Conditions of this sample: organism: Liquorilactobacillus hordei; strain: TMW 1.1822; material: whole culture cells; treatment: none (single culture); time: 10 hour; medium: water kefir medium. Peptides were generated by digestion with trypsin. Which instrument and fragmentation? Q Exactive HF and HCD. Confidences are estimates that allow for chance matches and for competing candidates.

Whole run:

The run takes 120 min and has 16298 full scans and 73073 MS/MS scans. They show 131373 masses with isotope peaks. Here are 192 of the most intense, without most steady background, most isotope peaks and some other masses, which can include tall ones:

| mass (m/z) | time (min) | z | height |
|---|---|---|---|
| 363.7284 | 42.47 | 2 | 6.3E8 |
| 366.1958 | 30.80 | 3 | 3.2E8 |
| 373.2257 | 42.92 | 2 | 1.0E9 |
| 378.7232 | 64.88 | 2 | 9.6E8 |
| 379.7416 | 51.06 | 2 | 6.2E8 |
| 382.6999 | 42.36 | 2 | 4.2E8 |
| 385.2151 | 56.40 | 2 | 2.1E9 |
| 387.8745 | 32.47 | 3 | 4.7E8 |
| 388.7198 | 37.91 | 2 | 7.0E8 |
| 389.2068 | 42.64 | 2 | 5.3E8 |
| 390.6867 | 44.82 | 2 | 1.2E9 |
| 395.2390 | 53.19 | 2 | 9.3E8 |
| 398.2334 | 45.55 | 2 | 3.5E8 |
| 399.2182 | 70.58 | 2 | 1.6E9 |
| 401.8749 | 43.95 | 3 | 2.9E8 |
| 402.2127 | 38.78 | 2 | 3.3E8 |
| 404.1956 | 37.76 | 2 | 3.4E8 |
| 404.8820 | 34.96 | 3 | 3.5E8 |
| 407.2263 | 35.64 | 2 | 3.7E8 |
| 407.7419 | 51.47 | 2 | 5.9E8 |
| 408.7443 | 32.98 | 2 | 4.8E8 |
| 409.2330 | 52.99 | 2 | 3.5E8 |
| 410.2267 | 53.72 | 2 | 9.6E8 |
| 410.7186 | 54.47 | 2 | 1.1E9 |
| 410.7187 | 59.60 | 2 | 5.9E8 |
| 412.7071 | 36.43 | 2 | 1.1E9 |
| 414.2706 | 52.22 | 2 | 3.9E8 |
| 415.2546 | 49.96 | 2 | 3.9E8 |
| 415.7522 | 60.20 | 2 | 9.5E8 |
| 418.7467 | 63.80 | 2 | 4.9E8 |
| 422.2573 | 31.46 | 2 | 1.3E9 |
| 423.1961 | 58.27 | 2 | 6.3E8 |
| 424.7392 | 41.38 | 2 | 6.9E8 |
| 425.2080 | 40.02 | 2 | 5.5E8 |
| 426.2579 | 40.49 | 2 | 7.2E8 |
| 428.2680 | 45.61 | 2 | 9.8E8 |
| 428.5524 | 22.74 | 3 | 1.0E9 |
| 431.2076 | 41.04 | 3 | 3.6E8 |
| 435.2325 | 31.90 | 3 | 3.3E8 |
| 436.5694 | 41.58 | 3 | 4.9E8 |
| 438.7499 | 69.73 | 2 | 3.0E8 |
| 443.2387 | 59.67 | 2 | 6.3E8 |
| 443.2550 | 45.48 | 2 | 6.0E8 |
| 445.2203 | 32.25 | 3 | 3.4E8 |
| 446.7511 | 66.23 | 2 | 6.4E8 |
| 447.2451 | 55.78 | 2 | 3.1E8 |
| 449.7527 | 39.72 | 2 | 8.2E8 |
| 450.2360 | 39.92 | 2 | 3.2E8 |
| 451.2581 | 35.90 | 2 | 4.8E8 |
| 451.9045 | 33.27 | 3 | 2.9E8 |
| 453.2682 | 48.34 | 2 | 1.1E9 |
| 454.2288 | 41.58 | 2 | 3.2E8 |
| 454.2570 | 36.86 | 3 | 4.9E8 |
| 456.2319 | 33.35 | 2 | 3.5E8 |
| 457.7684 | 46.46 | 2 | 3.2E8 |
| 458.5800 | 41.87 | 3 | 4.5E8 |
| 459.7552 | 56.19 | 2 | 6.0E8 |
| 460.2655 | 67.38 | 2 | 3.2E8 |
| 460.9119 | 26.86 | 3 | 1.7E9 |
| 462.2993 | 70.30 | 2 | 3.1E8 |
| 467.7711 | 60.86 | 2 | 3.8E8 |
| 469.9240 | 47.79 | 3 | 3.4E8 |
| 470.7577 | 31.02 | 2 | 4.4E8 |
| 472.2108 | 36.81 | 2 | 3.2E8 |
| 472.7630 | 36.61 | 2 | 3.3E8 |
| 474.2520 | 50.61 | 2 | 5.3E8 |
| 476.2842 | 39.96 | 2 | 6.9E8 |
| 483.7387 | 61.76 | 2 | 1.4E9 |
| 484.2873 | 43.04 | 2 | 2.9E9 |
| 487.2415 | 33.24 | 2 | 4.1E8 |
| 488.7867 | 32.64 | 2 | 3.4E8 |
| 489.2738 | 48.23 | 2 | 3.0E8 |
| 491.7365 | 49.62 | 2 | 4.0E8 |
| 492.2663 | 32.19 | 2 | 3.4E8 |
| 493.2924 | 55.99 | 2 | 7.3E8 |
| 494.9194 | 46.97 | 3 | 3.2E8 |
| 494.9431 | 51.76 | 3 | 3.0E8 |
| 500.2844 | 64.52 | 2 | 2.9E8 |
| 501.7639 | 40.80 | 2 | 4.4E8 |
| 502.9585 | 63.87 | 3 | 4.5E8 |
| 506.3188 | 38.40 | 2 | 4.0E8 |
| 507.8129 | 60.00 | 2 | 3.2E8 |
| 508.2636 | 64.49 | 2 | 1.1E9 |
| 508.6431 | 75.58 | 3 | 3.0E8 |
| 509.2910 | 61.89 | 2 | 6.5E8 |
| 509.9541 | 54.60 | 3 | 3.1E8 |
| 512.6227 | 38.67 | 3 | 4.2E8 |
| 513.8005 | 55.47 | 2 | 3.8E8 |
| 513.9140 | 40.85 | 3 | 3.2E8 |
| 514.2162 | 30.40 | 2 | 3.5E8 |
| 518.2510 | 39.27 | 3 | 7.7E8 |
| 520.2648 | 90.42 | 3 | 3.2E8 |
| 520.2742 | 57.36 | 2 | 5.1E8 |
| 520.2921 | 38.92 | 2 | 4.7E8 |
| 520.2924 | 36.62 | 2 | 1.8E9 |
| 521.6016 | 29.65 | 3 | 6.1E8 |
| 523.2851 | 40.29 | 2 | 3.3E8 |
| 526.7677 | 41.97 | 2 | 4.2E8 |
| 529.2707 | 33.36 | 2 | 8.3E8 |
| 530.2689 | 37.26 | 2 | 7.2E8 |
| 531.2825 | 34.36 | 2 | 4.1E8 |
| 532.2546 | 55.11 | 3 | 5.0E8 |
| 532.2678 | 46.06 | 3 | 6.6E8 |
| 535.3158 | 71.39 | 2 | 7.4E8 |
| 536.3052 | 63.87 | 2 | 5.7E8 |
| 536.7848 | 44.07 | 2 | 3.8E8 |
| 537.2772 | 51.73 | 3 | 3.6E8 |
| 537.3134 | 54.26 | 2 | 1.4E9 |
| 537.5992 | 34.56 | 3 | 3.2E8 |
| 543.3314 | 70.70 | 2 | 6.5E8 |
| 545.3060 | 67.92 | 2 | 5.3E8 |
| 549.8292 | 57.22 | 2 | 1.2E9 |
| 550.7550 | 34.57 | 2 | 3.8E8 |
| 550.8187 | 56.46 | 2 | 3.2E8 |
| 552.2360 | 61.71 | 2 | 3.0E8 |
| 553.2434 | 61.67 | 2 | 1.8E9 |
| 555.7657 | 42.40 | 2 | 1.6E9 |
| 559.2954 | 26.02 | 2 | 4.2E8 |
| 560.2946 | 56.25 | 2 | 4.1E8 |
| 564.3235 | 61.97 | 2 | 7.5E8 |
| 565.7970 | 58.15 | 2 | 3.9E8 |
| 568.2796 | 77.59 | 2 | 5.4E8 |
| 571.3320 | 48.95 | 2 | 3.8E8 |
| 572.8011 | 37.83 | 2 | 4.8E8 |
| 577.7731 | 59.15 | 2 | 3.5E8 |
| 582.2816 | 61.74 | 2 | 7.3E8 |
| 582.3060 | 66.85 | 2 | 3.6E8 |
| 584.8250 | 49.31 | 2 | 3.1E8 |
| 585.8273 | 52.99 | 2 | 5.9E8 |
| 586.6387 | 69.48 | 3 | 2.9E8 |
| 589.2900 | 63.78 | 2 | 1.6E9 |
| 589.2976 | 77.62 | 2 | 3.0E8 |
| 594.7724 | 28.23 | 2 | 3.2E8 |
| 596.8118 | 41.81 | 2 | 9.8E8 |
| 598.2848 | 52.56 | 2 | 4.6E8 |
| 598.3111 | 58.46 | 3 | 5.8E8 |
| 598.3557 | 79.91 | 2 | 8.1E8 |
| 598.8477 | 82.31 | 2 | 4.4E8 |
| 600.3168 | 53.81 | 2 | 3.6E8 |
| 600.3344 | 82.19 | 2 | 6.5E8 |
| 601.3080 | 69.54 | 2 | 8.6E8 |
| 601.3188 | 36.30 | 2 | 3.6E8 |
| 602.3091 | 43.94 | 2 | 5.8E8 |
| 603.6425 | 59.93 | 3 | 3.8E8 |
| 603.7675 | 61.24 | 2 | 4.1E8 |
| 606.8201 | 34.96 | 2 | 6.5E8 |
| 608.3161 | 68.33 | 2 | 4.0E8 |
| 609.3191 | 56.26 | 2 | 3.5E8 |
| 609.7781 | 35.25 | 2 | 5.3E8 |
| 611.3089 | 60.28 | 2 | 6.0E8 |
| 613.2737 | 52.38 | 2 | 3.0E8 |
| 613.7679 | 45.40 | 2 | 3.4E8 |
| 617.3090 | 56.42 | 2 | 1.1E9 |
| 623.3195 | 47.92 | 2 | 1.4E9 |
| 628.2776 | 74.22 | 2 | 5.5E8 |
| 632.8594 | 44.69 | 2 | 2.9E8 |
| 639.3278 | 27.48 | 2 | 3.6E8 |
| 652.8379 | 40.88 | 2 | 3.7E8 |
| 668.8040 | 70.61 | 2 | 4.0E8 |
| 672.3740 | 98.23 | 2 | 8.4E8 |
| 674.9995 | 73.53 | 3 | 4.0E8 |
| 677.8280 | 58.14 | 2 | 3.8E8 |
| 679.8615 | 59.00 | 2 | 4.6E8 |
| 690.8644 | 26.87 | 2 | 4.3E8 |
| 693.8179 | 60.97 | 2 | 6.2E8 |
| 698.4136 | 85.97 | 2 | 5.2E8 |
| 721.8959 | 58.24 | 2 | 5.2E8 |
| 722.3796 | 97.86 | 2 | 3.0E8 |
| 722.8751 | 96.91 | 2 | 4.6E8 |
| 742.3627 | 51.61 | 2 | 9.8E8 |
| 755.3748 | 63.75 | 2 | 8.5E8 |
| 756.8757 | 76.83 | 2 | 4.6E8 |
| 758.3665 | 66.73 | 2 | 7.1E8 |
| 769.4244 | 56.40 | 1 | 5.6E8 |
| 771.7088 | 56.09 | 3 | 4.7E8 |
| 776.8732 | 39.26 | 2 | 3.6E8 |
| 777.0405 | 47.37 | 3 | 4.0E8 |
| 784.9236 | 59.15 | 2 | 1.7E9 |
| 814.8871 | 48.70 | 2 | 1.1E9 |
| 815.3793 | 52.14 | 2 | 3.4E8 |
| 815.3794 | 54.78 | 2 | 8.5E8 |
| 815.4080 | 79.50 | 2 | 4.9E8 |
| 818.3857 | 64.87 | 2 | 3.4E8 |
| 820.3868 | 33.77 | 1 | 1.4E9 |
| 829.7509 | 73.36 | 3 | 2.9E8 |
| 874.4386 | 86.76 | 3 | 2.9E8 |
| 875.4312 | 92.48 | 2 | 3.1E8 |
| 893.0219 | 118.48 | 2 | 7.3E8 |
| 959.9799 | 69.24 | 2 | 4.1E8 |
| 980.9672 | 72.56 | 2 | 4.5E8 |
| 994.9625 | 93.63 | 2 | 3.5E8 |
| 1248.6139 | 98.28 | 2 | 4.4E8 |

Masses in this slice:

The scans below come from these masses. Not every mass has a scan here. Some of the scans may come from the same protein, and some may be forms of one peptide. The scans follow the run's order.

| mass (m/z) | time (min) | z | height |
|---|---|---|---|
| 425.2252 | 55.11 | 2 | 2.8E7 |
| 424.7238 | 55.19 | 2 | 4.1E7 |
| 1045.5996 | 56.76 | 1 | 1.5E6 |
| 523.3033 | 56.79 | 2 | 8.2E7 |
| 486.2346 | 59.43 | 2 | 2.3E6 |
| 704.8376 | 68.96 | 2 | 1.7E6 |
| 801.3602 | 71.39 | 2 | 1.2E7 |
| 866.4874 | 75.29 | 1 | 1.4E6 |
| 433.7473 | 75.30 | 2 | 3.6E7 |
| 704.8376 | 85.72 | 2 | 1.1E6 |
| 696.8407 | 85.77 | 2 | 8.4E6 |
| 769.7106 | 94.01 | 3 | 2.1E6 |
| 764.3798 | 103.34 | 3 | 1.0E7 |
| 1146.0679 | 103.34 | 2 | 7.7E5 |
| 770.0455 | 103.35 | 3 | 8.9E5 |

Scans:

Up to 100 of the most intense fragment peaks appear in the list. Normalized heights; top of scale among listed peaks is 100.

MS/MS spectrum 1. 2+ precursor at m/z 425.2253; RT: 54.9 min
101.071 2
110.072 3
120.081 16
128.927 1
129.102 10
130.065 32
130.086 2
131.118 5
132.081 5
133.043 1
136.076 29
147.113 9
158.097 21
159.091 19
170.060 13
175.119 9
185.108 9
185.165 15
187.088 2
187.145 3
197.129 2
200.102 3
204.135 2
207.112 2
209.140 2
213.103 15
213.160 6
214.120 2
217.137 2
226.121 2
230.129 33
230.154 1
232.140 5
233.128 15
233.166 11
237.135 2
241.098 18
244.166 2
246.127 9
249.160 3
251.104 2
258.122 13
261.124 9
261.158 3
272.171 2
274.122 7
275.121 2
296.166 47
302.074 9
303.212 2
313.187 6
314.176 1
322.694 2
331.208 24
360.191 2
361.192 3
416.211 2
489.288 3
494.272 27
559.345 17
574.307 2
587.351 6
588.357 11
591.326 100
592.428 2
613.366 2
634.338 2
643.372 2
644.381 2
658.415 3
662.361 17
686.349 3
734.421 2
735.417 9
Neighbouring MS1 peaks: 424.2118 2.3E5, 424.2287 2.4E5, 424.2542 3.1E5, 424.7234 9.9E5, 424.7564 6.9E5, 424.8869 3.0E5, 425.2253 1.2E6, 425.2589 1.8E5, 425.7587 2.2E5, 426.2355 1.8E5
Peptide: WAPYVGR isolated at M+1 (prob. 0.99)
Assignments: 136.076 is Imm-Y | 159.091 is Imm-W | 175.119 is y_1 | 230.129 is a_2 | 232.140 is y_2 | 233.128 is PY-CO internal | 258.122 is b_2 | 261.124 is PY internal | 296.166 is y_5(2+) | 331.208 is y_3 | 360.191 is PYV internal | 416.211 is parent-NH3(2+) | 494.272 is y_4 | 591.326 is y_5 | 662.361 is y_6

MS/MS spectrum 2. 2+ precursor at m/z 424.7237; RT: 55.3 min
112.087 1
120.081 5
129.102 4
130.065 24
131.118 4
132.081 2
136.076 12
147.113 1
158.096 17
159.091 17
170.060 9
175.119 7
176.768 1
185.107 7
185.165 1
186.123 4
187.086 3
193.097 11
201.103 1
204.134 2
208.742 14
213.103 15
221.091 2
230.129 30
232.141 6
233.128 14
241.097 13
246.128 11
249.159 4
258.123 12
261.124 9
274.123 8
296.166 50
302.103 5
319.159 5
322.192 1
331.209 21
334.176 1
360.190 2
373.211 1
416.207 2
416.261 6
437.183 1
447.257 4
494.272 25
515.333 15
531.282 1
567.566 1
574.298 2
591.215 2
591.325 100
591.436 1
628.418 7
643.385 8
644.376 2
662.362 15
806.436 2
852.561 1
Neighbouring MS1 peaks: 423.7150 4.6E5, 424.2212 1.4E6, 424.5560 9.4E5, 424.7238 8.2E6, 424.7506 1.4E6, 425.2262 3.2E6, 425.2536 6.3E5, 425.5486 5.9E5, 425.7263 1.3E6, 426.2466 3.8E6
Peptide: WAPYVGR (prob. 0.99)
Assignments: 112.087 is Imm-R-NH3 | 136.076 is Imm-Y | 159.091 is Imm-W | 175.119 is y_1 | 230.129 is a_2 | 232.141 is y_2 | 233.128 is PY-CO internal | 258.123 is b_2 | 261.124 is PY internal | 296.166 is y_5(2+) | 331.209 is y_3 | 360.190 is PYV internal | 416.207 is parent-NH3(2+) | 494.272 is y_4 | 574.298 is y_5-NH3 | 591.325 is y_5 | 662.362 is y_6

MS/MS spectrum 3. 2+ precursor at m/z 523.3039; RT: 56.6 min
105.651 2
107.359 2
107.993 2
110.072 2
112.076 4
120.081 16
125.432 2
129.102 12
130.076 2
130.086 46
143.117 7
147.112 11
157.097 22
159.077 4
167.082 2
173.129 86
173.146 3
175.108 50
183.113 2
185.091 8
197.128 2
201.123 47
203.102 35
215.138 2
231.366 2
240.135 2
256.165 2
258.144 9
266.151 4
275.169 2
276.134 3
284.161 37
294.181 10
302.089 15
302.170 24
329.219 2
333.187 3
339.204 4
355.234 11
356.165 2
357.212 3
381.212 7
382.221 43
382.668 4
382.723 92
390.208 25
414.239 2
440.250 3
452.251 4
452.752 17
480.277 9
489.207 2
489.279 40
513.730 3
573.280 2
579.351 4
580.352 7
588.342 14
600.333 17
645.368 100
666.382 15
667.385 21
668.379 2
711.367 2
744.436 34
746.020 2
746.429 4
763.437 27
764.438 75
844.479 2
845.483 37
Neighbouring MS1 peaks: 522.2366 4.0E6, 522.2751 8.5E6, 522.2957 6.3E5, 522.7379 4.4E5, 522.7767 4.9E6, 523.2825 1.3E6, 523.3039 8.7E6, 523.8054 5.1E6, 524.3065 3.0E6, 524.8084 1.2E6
Peptide: SLTVGVVGTGR (prob. 0.99)
Assignments: 129.102 is VG-CO internal | 157.097 is VG internal | 159.077 is GT internal | 173.129 is a_2 | 183.113 is b_2-H2O | 197.128 is LT-H2O internal | 201.123 is b_2 | 215.138 is LT internal | 240.135 is TVG-H2O internal | 256.165 is VGV internal | 258.144 is TVG internal | 284.161 is b_3-H2O | 302.170 is b_3 | 333.187 is y_3 | 355.234 is VGVV internal | 357.212 is TVGV internal | 390.208 is y_4 | 414.239 is y_9-H2O(2+) | 440.250 is b_5-H2O | 489.279 is y_5 | 588.342 is y_6 | 645.368 is y_7 | 744.436 is y_8 | 845.483 is y_9

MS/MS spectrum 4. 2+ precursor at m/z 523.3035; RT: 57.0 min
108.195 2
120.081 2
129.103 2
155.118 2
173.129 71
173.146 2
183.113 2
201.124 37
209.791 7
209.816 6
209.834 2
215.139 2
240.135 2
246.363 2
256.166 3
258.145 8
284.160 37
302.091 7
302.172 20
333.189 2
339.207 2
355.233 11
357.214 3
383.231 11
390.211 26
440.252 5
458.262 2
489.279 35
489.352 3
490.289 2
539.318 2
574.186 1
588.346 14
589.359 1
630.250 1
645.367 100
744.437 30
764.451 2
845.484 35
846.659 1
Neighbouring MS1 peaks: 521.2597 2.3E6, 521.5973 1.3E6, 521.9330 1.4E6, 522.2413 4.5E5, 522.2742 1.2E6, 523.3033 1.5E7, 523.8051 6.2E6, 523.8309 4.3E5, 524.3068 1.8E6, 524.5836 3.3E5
Same precursor as scan 3 and at about the same time. The peaks in common include that scan's b_3, y_3, y_4, y_5, y_6, y_7, y_8 and y_9.
Peptide: SLTVGVVGTGR (prob. 0.99)
Assignments: 173.129 is a_2 | 183.113 is b_2-H2O | 201.124 is b_2 | 215.139 is LT internal | 240.135 is TVG-H2O internal | 256.166 is VGV internal | 258.145 is TVG internal | 284.160 is b_3-H2O | 302.172 is b_3 | 333.189 is y_3 | 355.233 is VGVV internal | 357.214 is TVGV internal | 383.231 is b_4-H2O | 390.211 is y_4 | 440.252 is b_5-H2O | 458.262 is b_5 | 489.279 is y_5 | 539.318 is b_6-H2O | 588.346 is y_6 | 645.367 is y_7 | 744.437 is y_8 | 845.484 is y_9

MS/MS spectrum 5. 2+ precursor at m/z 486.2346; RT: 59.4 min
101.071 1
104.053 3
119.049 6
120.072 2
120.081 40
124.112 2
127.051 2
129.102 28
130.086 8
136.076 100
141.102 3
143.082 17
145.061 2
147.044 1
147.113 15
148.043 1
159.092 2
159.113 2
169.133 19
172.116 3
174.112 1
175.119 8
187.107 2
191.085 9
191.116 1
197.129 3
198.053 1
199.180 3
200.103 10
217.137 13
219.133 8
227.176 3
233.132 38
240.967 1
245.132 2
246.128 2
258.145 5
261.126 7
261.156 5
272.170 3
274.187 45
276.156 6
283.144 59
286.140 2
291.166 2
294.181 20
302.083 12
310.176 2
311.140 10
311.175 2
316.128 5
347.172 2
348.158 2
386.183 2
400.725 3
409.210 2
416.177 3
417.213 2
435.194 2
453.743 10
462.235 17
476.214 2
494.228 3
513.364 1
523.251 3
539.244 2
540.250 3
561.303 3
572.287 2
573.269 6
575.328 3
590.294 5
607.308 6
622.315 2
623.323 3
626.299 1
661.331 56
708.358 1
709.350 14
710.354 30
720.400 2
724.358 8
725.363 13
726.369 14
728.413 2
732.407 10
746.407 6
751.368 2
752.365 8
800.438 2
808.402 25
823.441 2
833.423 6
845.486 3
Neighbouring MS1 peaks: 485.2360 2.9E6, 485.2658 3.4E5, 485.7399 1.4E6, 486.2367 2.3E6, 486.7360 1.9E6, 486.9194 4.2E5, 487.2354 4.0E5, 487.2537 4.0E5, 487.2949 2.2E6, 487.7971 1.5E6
Peptide: YFAQWEK (prob. 0.99)
Assignments: 101.071 is Imm-Q | 120.081 is Imm-F | 129.102 is y_1-H2O | 130.086 is y_1-NH3 | 136.076 is Imm-Y | 147.113 is y_1 | 159.092 is Imm-W | 200.103 is AQ internal | 258.145 is y_2-H2O | 276.156 is y_2 | 283.144 is a_2 | 311.140 is b_2 | 316.128 is WE internal | 347.172 is FAQ internal | 386.183 is AQW internal | 462.235 is y_3 | 572.287 is y_4-H2O | 573.269 is y_4-NH3 | 590.294 is y_4 | 661.331 is y_5 | 808.402 is y_6

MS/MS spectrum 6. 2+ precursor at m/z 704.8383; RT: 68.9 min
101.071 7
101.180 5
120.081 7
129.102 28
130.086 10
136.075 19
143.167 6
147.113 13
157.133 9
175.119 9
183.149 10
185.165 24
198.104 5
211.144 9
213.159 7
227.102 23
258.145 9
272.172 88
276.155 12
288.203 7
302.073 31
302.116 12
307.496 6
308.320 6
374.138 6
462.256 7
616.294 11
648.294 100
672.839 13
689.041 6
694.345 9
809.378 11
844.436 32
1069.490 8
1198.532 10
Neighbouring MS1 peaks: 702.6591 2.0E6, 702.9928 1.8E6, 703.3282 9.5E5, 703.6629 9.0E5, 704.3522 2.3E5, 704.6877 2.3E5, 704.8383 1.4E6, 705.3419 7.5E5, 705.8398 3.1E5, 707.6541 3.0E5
Peptide: LPEM[Oxidation]LDMTSVEK (prob. 0.98)
Assignments: 129.102 is y_1-H2O | 130.086 is y_1-NH3 | 147.113 is y_1 | 183.149 is a_2 | 211.144 is b_2 | 258.145 is y_2-H2O | 276.155 is y_2 | 374.138 is PEM[Oxidation] internal | 462.256 is y_4 | 616.294 is y_11-CH4SO(2+) | 648.294 is y_11(2+) | 672.839 is parent-CH4SO(2+) | 694.345 is y_6 | 809.378 is y_7 | 1069.490 is y_9 | 1198.532 is y_10

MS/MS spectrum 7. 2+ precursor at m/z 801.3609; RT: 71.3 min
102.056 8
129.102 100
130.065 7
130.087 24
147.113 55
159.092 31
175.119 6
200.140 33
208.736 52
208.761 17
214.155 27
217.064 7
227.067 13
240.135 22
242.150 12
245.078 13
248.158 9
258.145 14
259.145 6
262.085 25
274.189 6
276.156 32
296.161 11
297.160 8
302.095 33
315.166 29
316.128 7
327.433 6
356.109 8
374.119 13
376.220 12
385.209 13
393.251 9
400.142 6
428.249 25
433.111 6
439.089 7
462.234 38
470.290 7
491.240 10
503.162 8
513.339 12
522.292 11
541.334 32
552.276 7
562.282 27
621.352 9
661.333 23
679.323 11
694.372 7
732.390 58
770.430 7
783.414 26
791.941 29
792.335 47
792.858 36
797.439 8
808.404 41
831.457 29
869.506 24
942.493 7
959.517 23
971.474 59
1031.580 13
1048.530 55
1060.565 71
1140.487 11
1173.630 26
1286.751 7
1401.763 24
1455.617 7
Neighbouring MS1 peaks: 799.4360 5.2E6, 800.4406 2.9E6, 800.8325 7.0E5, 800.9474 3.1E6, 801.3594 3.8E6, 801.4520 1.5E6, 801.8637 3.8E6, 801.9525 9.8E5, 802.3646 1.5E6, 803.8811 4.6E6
Compared with scan 5, the neutral mass is about 630.25 Da heavier. The peaks in common include that scan's y_1, y_2, y_3, y_5 and y_6.
Peptide: EDEEKYFAQWEK (prob. 0.99)
Assignments: 102.056 is a_1 | 129.102 is y_1-H2O | 130.087 is y_1-NH3 | 147.113 is y_1 | 159.092 is Imm-W | 227.067 is b_2-H2O | 245.078 is b_2 | 258.145 is y_2-H2O | 276.156 is y_2 | 356.109 is b_3-H2O | 374.119 is b_3 | 462.234 is y_3 | 503.162 is b_4 | 661.333 is y_5 | 679.323 is y_10(2+) | 792.858 is parent-NH3(2+) | 808.404 is y_6 | 971.474 is y_7 | 1140.487 is b_9 | 1455.617 is b_11
Likely also present: AKDLLTQVGLADQTK (2+, m/z 800.95): 200.140 is b_2 | 315.166 is b_3 | 376.220 is y_3 | 428.249 is b_4 | 541.334 is b_5 | 562.282 is y_5 | 732.390 is y_7 | 831.457 is y_8 | 869.506 is b_8 | 959.517 is y_9 | 1060.565 is y_10 | 1401.763 is y_13

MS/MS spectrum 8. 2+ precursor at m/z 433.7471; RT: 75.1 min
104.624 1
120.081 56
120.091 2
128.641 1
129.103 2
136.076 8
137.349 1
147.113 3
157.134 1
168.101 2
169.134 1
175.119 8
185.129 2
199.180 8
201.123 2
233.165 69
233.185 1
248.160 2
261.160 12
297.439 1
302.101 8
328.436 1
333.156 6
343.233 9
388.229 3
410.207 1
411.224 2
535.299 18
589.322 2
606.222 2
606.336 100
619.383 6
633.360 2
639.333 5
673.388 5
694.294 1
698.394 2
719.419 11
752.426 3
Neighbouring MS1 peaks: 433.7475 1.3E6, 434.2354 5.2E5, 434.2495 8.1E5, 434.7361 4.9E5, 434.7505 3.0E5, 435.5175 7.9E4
Peptide: FIAFNVR (prob. 0.99)
Assignments: 120.081 is Imm-F | 157.134 is IA-CO internal | 175.119 is y_1 | 185.129 is IA internal | 233.165 is a_2 | 261.160 is b_2 | 333.156 is AFN internal | 388.229 is y_3 | 535.299 is y_4 | 606.336 is y_5 | 719.419 is y_6

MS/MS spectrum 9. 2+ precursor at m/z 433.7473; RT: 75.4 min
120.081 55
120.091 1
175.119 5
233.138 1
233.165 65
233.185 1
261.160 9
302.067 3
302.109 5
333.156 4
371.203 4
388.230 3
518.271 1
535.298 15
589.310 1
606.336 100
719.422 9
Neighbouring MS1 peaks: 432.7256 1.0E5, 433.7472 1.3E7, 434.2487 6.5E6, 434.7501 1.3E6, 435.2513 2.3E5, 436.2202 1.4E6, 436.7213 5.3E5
The same precursor as scan 8 and at about the same time. Recurring here: scan 8's b_2, y_1, y_3, y_4, y_5 and y_6.
Peptide: FIAFNVR (prob. 0.99)
Assignments: 120.081 is Imm-F | 175.119 is y_1 | 233.165 is a_2 | 261.160 is b_2 | 333.156 is AFN internal | 371.203 is y_3-NH3 | 388.230 is y_3 | 518.271 is y_4-NH3 | 535.298 is y_4 | 589.310 is y_5-NH3 | 606.336 is y_5 | 719.422 is y_6

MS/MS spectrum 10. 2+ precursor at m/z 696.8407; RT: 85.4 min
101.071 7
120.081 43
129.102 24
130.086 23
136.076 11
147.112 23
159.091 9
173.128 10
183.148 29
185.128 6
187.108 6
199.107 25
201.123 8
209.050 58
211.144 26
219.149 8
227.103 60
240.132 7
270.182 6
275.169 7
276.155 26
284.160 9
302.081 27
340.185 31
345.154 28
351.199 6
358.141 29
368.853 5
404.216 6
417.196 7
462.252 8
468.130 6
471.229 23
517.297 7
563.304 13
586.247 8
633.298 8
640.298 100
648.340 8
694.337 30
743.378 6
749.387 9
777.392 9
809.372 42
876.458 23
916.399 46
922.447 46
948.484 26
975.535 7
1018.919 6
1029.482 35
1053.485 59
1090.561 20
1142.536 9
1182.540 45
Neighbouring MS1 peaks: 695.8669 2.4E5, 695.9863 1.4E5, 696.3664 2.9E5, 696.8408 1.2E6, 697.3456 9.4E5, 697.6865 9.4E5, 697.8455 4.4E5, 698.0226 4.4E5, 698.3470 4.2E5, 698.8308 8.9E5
Compared with scan 6, the neutral mass is about 16.00 Da lighter. The peaks in common include scan 6's b_2, y_1, y_2, y_4, y_6 and y_7. Shifted by that mass, divided by the ion's charge: that scan's y_9 to 1053.485, y_10 to 1182.540, y_11(2+) to 640.298.
Peptide: LPEMLDMTSVEK (prob. 0.99)
Assignments: 129.102 is y_1-H2O | 130.086 is y_1-NH3 | 147.112 is y_1 | 183.148 is a_2 | 187.108 is SV internal | 199.107 is PE-CO internal | 211.144 is b_2 | 227.103 is PE internal | 276.155 is y_2 | 340.185 is b_3 | 358.141 is PEM internal | 462.252 is y_4 | 471.229 is b_4 | 563.304 is y_5 | 640.298 is y_11(2+) | 694.337 is y_6 | 809.372 is y_7 | 922.447 is y_8 | 1053.485 is y_9 | 1182.540 is y_10
Likely also present: TSLDVVDITDSVK (2+, m/z 696.37): 417.196 is b_4 | 777.392 is y_7 | 975.535 is y_9 | 1090.561 is y_10

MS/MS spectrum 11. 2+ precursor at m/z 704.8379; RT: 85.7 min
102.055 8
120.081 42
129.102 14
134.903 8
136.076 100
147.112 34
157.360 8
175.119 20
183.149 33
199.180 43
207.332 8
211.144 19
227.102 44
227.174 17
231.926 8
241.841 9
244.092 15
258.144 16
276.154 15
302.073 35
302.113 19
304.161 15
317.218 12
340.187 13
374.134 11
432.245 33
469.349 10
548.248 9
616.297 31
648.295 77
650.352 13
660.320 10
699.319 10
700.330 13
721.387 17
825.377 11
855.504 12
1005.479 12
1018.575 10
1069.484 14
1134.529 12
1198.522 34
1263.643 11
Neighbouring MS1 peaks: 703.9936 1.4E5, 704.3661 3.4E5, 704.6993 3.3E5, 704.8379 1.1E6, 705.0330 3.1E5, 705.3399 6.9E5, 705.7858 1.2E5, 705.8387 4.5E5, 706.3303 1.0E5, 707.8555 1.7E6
The same precursor as scan 6, but 17 min later. A modification may sit on another residue here, which would move the fragments between the two sites. The peaks in common include that scan's b_2, y_1, y_2, y_9, y_10 and y_11(2+).
Peptide: LPEMLDM[Oxidation]TSVEK (prob. 0.95)
Assignments: 102.055 is Imm-E | 129.102 is y_1-H2O | 147.112 is y_1 | 183.149 is a_2 | 211.144 is b_2 | 258.144 is y_2-H2O | 276.154 is y_2 | 340.187 is b_3 | 616.297 is y_11-CH4SO(2+) | 648.295 is y_11(2+) | 1069.484 is y_9 | 1134.529 is y_10-CH4SO | 1198.522 is y_10

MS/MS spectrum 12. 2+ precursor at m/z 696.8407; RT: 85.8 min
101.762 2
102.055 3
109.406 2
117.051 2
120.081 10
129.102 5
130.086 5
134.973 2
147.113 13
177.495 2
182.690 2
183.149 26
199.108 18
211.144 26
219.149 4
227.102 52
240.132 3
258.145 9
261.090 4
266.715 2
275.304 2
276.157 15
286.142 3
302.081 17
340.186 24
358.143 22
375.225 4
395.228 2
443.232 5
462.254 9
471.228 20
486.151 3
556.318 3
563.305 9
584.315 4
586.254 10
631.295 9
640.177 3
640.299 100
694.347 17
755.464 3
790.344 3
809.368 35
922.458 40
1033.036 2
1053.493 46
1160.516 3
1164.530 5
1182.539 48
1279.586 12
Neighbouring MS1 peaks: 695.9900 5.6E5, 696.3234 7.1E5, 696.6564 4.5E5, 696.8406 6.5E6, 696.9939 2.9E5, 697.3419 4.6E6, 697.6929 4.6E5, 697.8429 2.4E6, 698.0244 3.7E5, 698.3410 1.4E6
The same precursor as scan 10 and at about the same time. The peaks in common include scan 10's y_4, y_5, y_6, y_7, y_8, y_9, y_10 and y_11(2+).
Peptide: LPEMLDMTSVEK (prob. 0.99)
Assignments: 102.055 is Imm-E | 129.102 is y_1-H2O | 130.086 is y_1-NH3 | 147.113 is y_1 | 183.149 is a_2 | 199.108 is PE-CO internal | 211.144 is b_2 | 227.102 is PE internal | 258.145 is y_2-H2O | 261.090 is EM internal | 276.157 is y_2 | 340.186 is b_3 | 358.143 is PEM internal | 375.225 is y_3 | 443.232 is a_4 | 462.254 is y_4 | 471.228 is b_4 | 556.318 is a_5 | 563.305 is y_5 | 584.315 is b_5 | 586.254 is PEMLD internal | 631.295 is y_11-H2O(2+) | 640.299 is y_11(2+) | 694.347 is y_6 | 809.368 is y_7 | 922.458 is y_8 | 1053.493 is y_9 | 1164.530 is y_10-H2O | 1182.539 is y_10 | 1279.586 is y_11

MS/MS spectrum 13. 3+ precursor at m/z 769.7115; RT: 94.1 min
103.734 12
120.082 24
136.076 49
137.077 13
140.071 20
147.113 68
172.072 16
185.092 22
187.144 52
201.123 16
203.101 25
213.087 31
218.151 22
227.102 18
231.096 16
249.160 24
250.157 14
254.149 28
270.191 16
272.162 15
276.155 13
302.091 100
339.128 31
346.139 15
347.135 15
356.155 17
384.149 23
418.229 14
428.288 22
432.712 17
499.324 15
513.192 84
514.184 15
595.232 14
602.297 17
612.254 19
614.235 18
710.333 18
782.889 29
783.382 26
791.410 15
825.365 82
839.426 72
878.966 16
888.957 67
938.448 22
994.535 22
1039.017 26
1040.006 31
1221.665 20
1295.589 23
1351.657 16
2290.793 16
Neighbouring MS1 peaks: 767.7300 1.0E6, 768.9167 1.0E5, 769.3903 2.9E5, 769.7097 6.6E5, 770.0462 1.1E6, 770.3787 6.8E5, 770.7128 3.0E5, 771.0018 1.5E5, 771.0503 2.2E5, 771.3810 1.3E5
Peptide: ETGNEVLRLPEMLDM[Oxidation]TSVEK (prob. 0.99)
Assignments: 147.113 is y_1 | 172.072 is GN internal | 203.101 is a_2 | 213.087 is b_2-H2O | 227.102 is PE internal | 231.096 is b_2 | 270.191 is LR internal | 276.155 is y_2 | 384.149 is b_4-H2O | 513.192 is b_5-H2O | 514.184 is b_5-NH3 | 612.254 is b_6-H2O | 710.333 is y_6 | 782.889 is y_13(2+) | 825.365 is y_7 | 839.426 is y_14(2+) | 888.957 is y_15(2+) | 938.448 is y_8 | 994.535 is b_9-H2O | 1039.017 is y_18(2+) | 1295.589 is y_11 | 1351.657 is b_12-H2O

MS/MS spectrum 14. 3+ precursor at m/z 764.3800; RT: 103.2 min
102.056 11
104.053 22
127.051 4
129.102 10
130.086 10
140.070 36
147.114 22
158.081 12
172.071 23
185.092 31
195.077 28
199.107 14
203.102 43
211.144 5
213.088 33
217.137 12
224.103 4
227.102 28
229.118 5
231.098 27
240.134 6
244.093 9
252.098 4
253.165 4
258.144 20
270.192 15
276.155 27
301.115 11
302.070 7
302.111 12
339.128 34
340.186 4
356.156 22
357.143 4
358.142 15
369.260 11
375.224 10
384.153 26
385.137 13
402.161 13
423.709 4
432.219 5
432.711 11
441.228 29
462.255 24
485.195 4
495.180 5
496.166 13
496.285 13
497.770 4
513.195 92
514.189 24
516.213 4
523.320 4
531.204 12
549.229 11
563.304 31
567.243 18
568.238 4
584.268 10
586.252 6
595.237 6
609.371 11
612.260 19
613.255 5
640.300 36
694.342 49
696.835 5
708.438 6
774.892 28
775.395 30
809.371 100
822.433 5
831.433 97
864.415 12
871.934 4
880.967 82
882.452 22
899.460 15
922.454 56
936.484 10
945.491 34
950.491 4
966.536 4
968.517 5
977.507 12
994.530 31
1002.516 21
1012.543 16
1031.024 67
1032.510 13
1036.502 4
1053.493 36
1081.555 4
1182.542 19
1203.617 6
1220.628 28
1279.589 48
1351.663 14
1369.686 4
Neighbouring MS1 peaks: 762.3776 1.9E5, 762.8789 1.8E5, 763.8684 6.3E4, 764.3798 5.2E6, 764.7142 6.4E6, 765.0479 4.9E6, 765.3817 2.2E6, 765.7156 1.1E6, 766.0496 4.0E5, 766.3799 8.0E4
Against scan 13, the neutral mass is about 15.99 Da lighter. Recurring here: scan 13's b_2, y_1 and y_2. Shifted by that mass, divided by the ion's charge: scan 13's y_6 to 694.342, y_7 to 809.371, y_8 to 922.454, y_11 to 1279.589, y_13(2+) to 774.892.
Peptide: ETGNEVLRLPEMLDMTSVEK (prob. 0.99)
Assignments: 102.056 is a_1 | 104.053 is Imm-M | 129.102 is y_1-H2O | 130.086 is y_1-NH3 | 147.114 is y_1 | 172.071 is GN internal | 199.107 is PE-CO internal | 203.102 is a_2 | 211.144 is LP internal | 213.088 is b_2-H2O | 227.102 is PE internal | 229.118 is EV internal | 231.098 is b_2 | 244.093 is NE internal | 258.144 is y_2-H2O | 270.192 is LR internal | 276.155 is y_2 | 301.115 is GNE internal | 340.186 is LPE internal | 358.142 is PEM internal | 369.260 is VLR internal | 375.224 is y_3 | 384.153 is b_4-H2O | 385.137 is b_4-NH3 | 402.161 is b_4 | 441.228 is b_8-H2O(2+) | 462.255 is y_4 | 496.285 is RLPE internal | 497.770 is b_9-H2O(2+) | 513.195 is b_5-H2O | 531.204 is b_5 | 563.304 is y_5 | 586.252 is PEMLD internal | 612.260 is b_6-H2O | 640.300 is y_11(2+) | 694.342 is y_6 | 696.835 is y_12(2+) | 774.892 is y_13(2+) | 775.395 is y_13(2+) isotope | 809.371 is y_7 | 822.433 is y_14-H2O(2+) | 831.433 is y_14(2+) | 880.967 is y_15(2+) | 899.460 is b_8 | 922.454 is y_8 | 936.484 is y_16-H2O(2+) | 945.491 is y_16(2+) | 994.530 is b_9-H2O | 1002.516 is y_17(2+) | 1012.543 is b_9 | 1031.024 is y_18(2+) | 1053.493 is y_9 | 1081.555 is y_19(2+) | 1182.542 is y_10 | 1220.628 is b_11-H2O | 1279.589 is y_11 | 1351.663 is b_12-H2O | 1369.686 is b_12

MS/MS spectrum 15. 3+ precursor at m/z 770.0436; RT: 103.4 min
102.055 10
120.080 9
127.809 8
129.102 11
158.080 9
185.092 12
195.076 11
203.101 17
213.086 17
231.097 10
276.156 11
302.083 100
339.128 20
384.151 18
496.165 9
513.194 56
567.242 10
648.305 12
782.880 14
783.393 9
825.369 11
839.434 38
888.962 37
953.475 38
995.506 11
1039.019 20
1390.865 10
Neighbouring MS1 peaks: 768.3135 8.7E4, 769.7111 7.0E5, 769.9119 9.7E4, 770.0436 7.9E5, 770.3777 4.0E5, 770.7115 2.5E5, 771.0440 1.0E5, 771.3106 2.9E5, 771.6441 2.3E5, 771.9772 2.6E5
Peptide: ETGNEVLRLPEMLDM[Oxidation]TSVEK isolated at M+1 (prob. 0.80); alternatively ETGNEVLRLPEM[Oxidation]LDMTSVEK isolated at M+1 (prob. 0.10)
Assignments (top candidate): 102.055 is a_1 | 129.102 is y_1-H2O | 203.101 is a_2 | 213.086 is b_2-H2O | 231.097 is b_2 | 276.156 is y_2 | 384.151 is b_4-H2O | 513.194 is b_5-H2O | 648.305 is y_11(2+) | 782.880 is y_13(2+) | 825.369 is y_7 | 839.434 is y_14(2+) | 888.962 is y_15(2+) | 953.475 is y_16(2+) | 995.506 is b_9-NH3 | 1039.019 is y_18(2+)

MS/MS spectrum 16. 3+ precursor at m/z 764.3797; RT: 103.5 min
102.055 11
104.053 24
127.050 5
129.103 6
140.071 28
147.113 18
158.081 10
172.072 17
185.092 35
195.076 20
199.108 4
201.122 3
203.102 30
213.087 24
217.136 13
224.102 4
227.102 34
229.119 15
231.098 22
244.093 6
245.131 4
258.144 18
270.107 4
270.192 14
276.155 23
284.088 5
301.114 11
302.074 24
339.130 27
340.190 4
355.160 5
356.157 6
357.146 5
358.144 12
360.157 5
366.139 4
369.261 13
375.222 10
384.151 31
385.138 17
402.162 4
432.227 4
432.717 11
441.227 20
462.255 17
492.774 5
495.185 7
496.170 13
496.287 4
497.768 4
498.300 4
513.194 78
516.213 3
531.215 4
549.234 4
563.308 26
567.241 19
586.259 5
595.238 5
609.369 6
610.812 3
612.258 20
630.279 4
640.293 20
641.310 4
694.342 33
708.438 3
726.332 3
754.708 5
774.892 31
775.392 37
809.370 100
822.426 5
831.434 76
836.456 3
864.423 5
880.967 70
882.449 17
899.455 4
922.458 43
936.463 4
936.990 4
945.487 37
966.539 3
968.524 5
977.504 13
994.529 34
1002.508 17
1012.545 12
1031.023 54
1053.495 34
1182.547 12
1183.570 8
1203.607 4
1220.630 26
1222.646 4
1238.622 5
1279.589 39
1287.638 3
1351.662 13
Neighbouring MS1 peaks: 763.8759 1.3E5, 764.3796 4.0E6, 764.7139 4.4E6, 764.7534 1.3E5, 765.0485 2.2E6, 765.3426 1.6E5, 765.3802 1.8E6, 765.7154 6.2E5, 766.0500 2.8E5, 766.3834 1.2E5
The same precursor as scan 14 and at about the same time. The peaks in common include scan 14's y_11, y_11(2+), y_13(2+), y_14(2+), y_15(2+), y_16(2+), y_17(2+) and y_18(2+).
Peptide: ETGNEVLRLPEMLDMTSVEK (prob. 0.99)
Assignments: 102.055 is a_1 | 104.053 is Imm-M | 129.103 is y_1-H2O | 147.113 is y_1 | 172.072 is GN internal | 199.108 is PE-CO internal | 201.122 is EV-CO internal | 203.102 is a_2 | 213.087 is b_2-H2O | 217.136 is ML-CO internal | 227.102 is PE internal | 229.119 is EV internal | 231.098 is b_2 | 244.093 is NE internal | 245.131 is ML internal | 258.144 is y_2-H2O | 270.107 is b_3-H2O | 270.192 is LR internal | 276.155 is y_2 | 301.114 is GNE internal | 358.144 is PEM internal | 360.157 is MLD internal | 369.261 is VLR internal | 375.222 is y_3 | 384.151 is b_4-H2O | 385.138 is b_4-NH3 | 402.162 is b_4 | 441.227 is b_8-H2O(2+) | 462.255 is y_4 | 496.287 is RLPE internal | 497.768 is b_9-H2O(2+) | 498.300 is EVLR internal | 513.194 is b_5-H2O | 563.308 is y_5 | 610.812 is b_11-H2O(2+) | 612.258 is b_6-H2O | 630.279 is b_6 | 640.293 is y_11(2+) | 694.342 is y_6 | 726.332 is b_7-NH3 | 774.892 is y_13(2+) | 775.392 is y_13(2+) isotope | 809.370 is y_7 | 822.426 is y_14-H2O(2+) | 831.434 is y_14(2+) | 880.967 is y_15(2+) | 899.455 is b_8 | 922.458 is y_8 | 936.990 is y_16-NH3(2+) | 945.487 is y_16(2+) | 994.529 is b_9-H2O | 1002.508 is y_17(2+) | 1012.545 is b_9 | 1031.023 is y_18(2+) | 1053.495 is y_9 | 1182.547 is y_10 | 1220.630 is b_11-H2O | 1238.622 is b_11 | 1279.589 is y_11 | 1351.662 is b_12-H2O

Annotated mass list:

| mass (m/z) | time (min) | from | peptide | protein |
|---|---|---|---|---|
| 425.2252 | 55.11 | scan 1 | WAPYVGR isolated at M+1 | Lactate dehydrogenase (A0A3S6QQF8) |
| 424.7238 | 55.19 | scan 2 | WAPYVGR | Lactate dehydrogenase (A0A3S6QQF8) |
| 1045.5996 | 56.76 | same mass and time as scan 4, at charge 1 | SLTVGVVGTGR | Lactate dehydrogenase (A0A3S6QQF8) |
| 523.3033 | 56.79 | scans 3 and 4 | SLTVGVVGTGR | Lactate dehydrogenase (A0A3S6QQF8) |
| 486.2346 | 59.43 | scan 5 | YFAQWEK | Lactate dehydrogenase (A0A3S6QQF8) |
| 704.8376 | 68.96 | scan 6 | LPEM[Oxidation]LDMTSVEK | Lactate dehydrogenase (A0A3S6QQF8) |
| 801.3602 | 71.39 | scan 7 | EDEEKYFAQWEK | Lactate dehydrogenase (A0A3S6QQF8) |
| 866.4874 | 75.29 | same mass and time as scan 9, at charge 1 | FIAFNVR | Lactate dehydrogenase (A0A3S6QQF8) |
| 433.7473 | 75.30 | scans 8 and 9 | FIAFNVR | Lactate dehydrogenase (A0A3S6QQF8) |
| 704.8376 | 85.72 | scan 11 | LPEMLDM[Oxidation]TSVEK | Lactate dehydrogenase (A0A3S6QQF8) |
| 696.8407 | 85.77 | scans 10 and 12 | LPEMLDMTSVEK | Lactate dehydrogenase (A0A3S6QQF8) |
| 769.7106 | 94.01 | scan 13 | ETGNEVLRLPEMLDM[Oxidation]TSVEK | Lactate dehydrogenase (A0A3S6QQF8) |
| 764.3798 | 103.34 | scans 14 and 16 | ETGNEVLRLPEMLDMTSVEK | Lactate dehydrogenase (A0A3S6QQF8) |
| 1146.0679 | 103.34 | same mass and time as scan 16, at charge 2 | ETGNEVLRLPEMLDMTSVEK | Lactate dehydrogenase (A0A3S6QQF8) |
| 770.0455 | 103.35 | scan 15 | ETGNEVLRLPEMLDM[Oxidation]TSVEK isolated at M+1 (site uncertain) | Lactate dehydrogenase (A0A3S6QQF8) |

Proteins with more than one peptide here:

- Scans 1, 2, 3, 4, 5, 6, 7, 8, 9, 10, 11, 12, 13, 14, 15 and 16: 7 peptides of Lactate dehydrogenase (BSQ49_06755, A0A3S6QQF8, Liquorilactobacillus hordei). These scans cover residues 3-41, 134-140 and 144-154 of its 329 residues.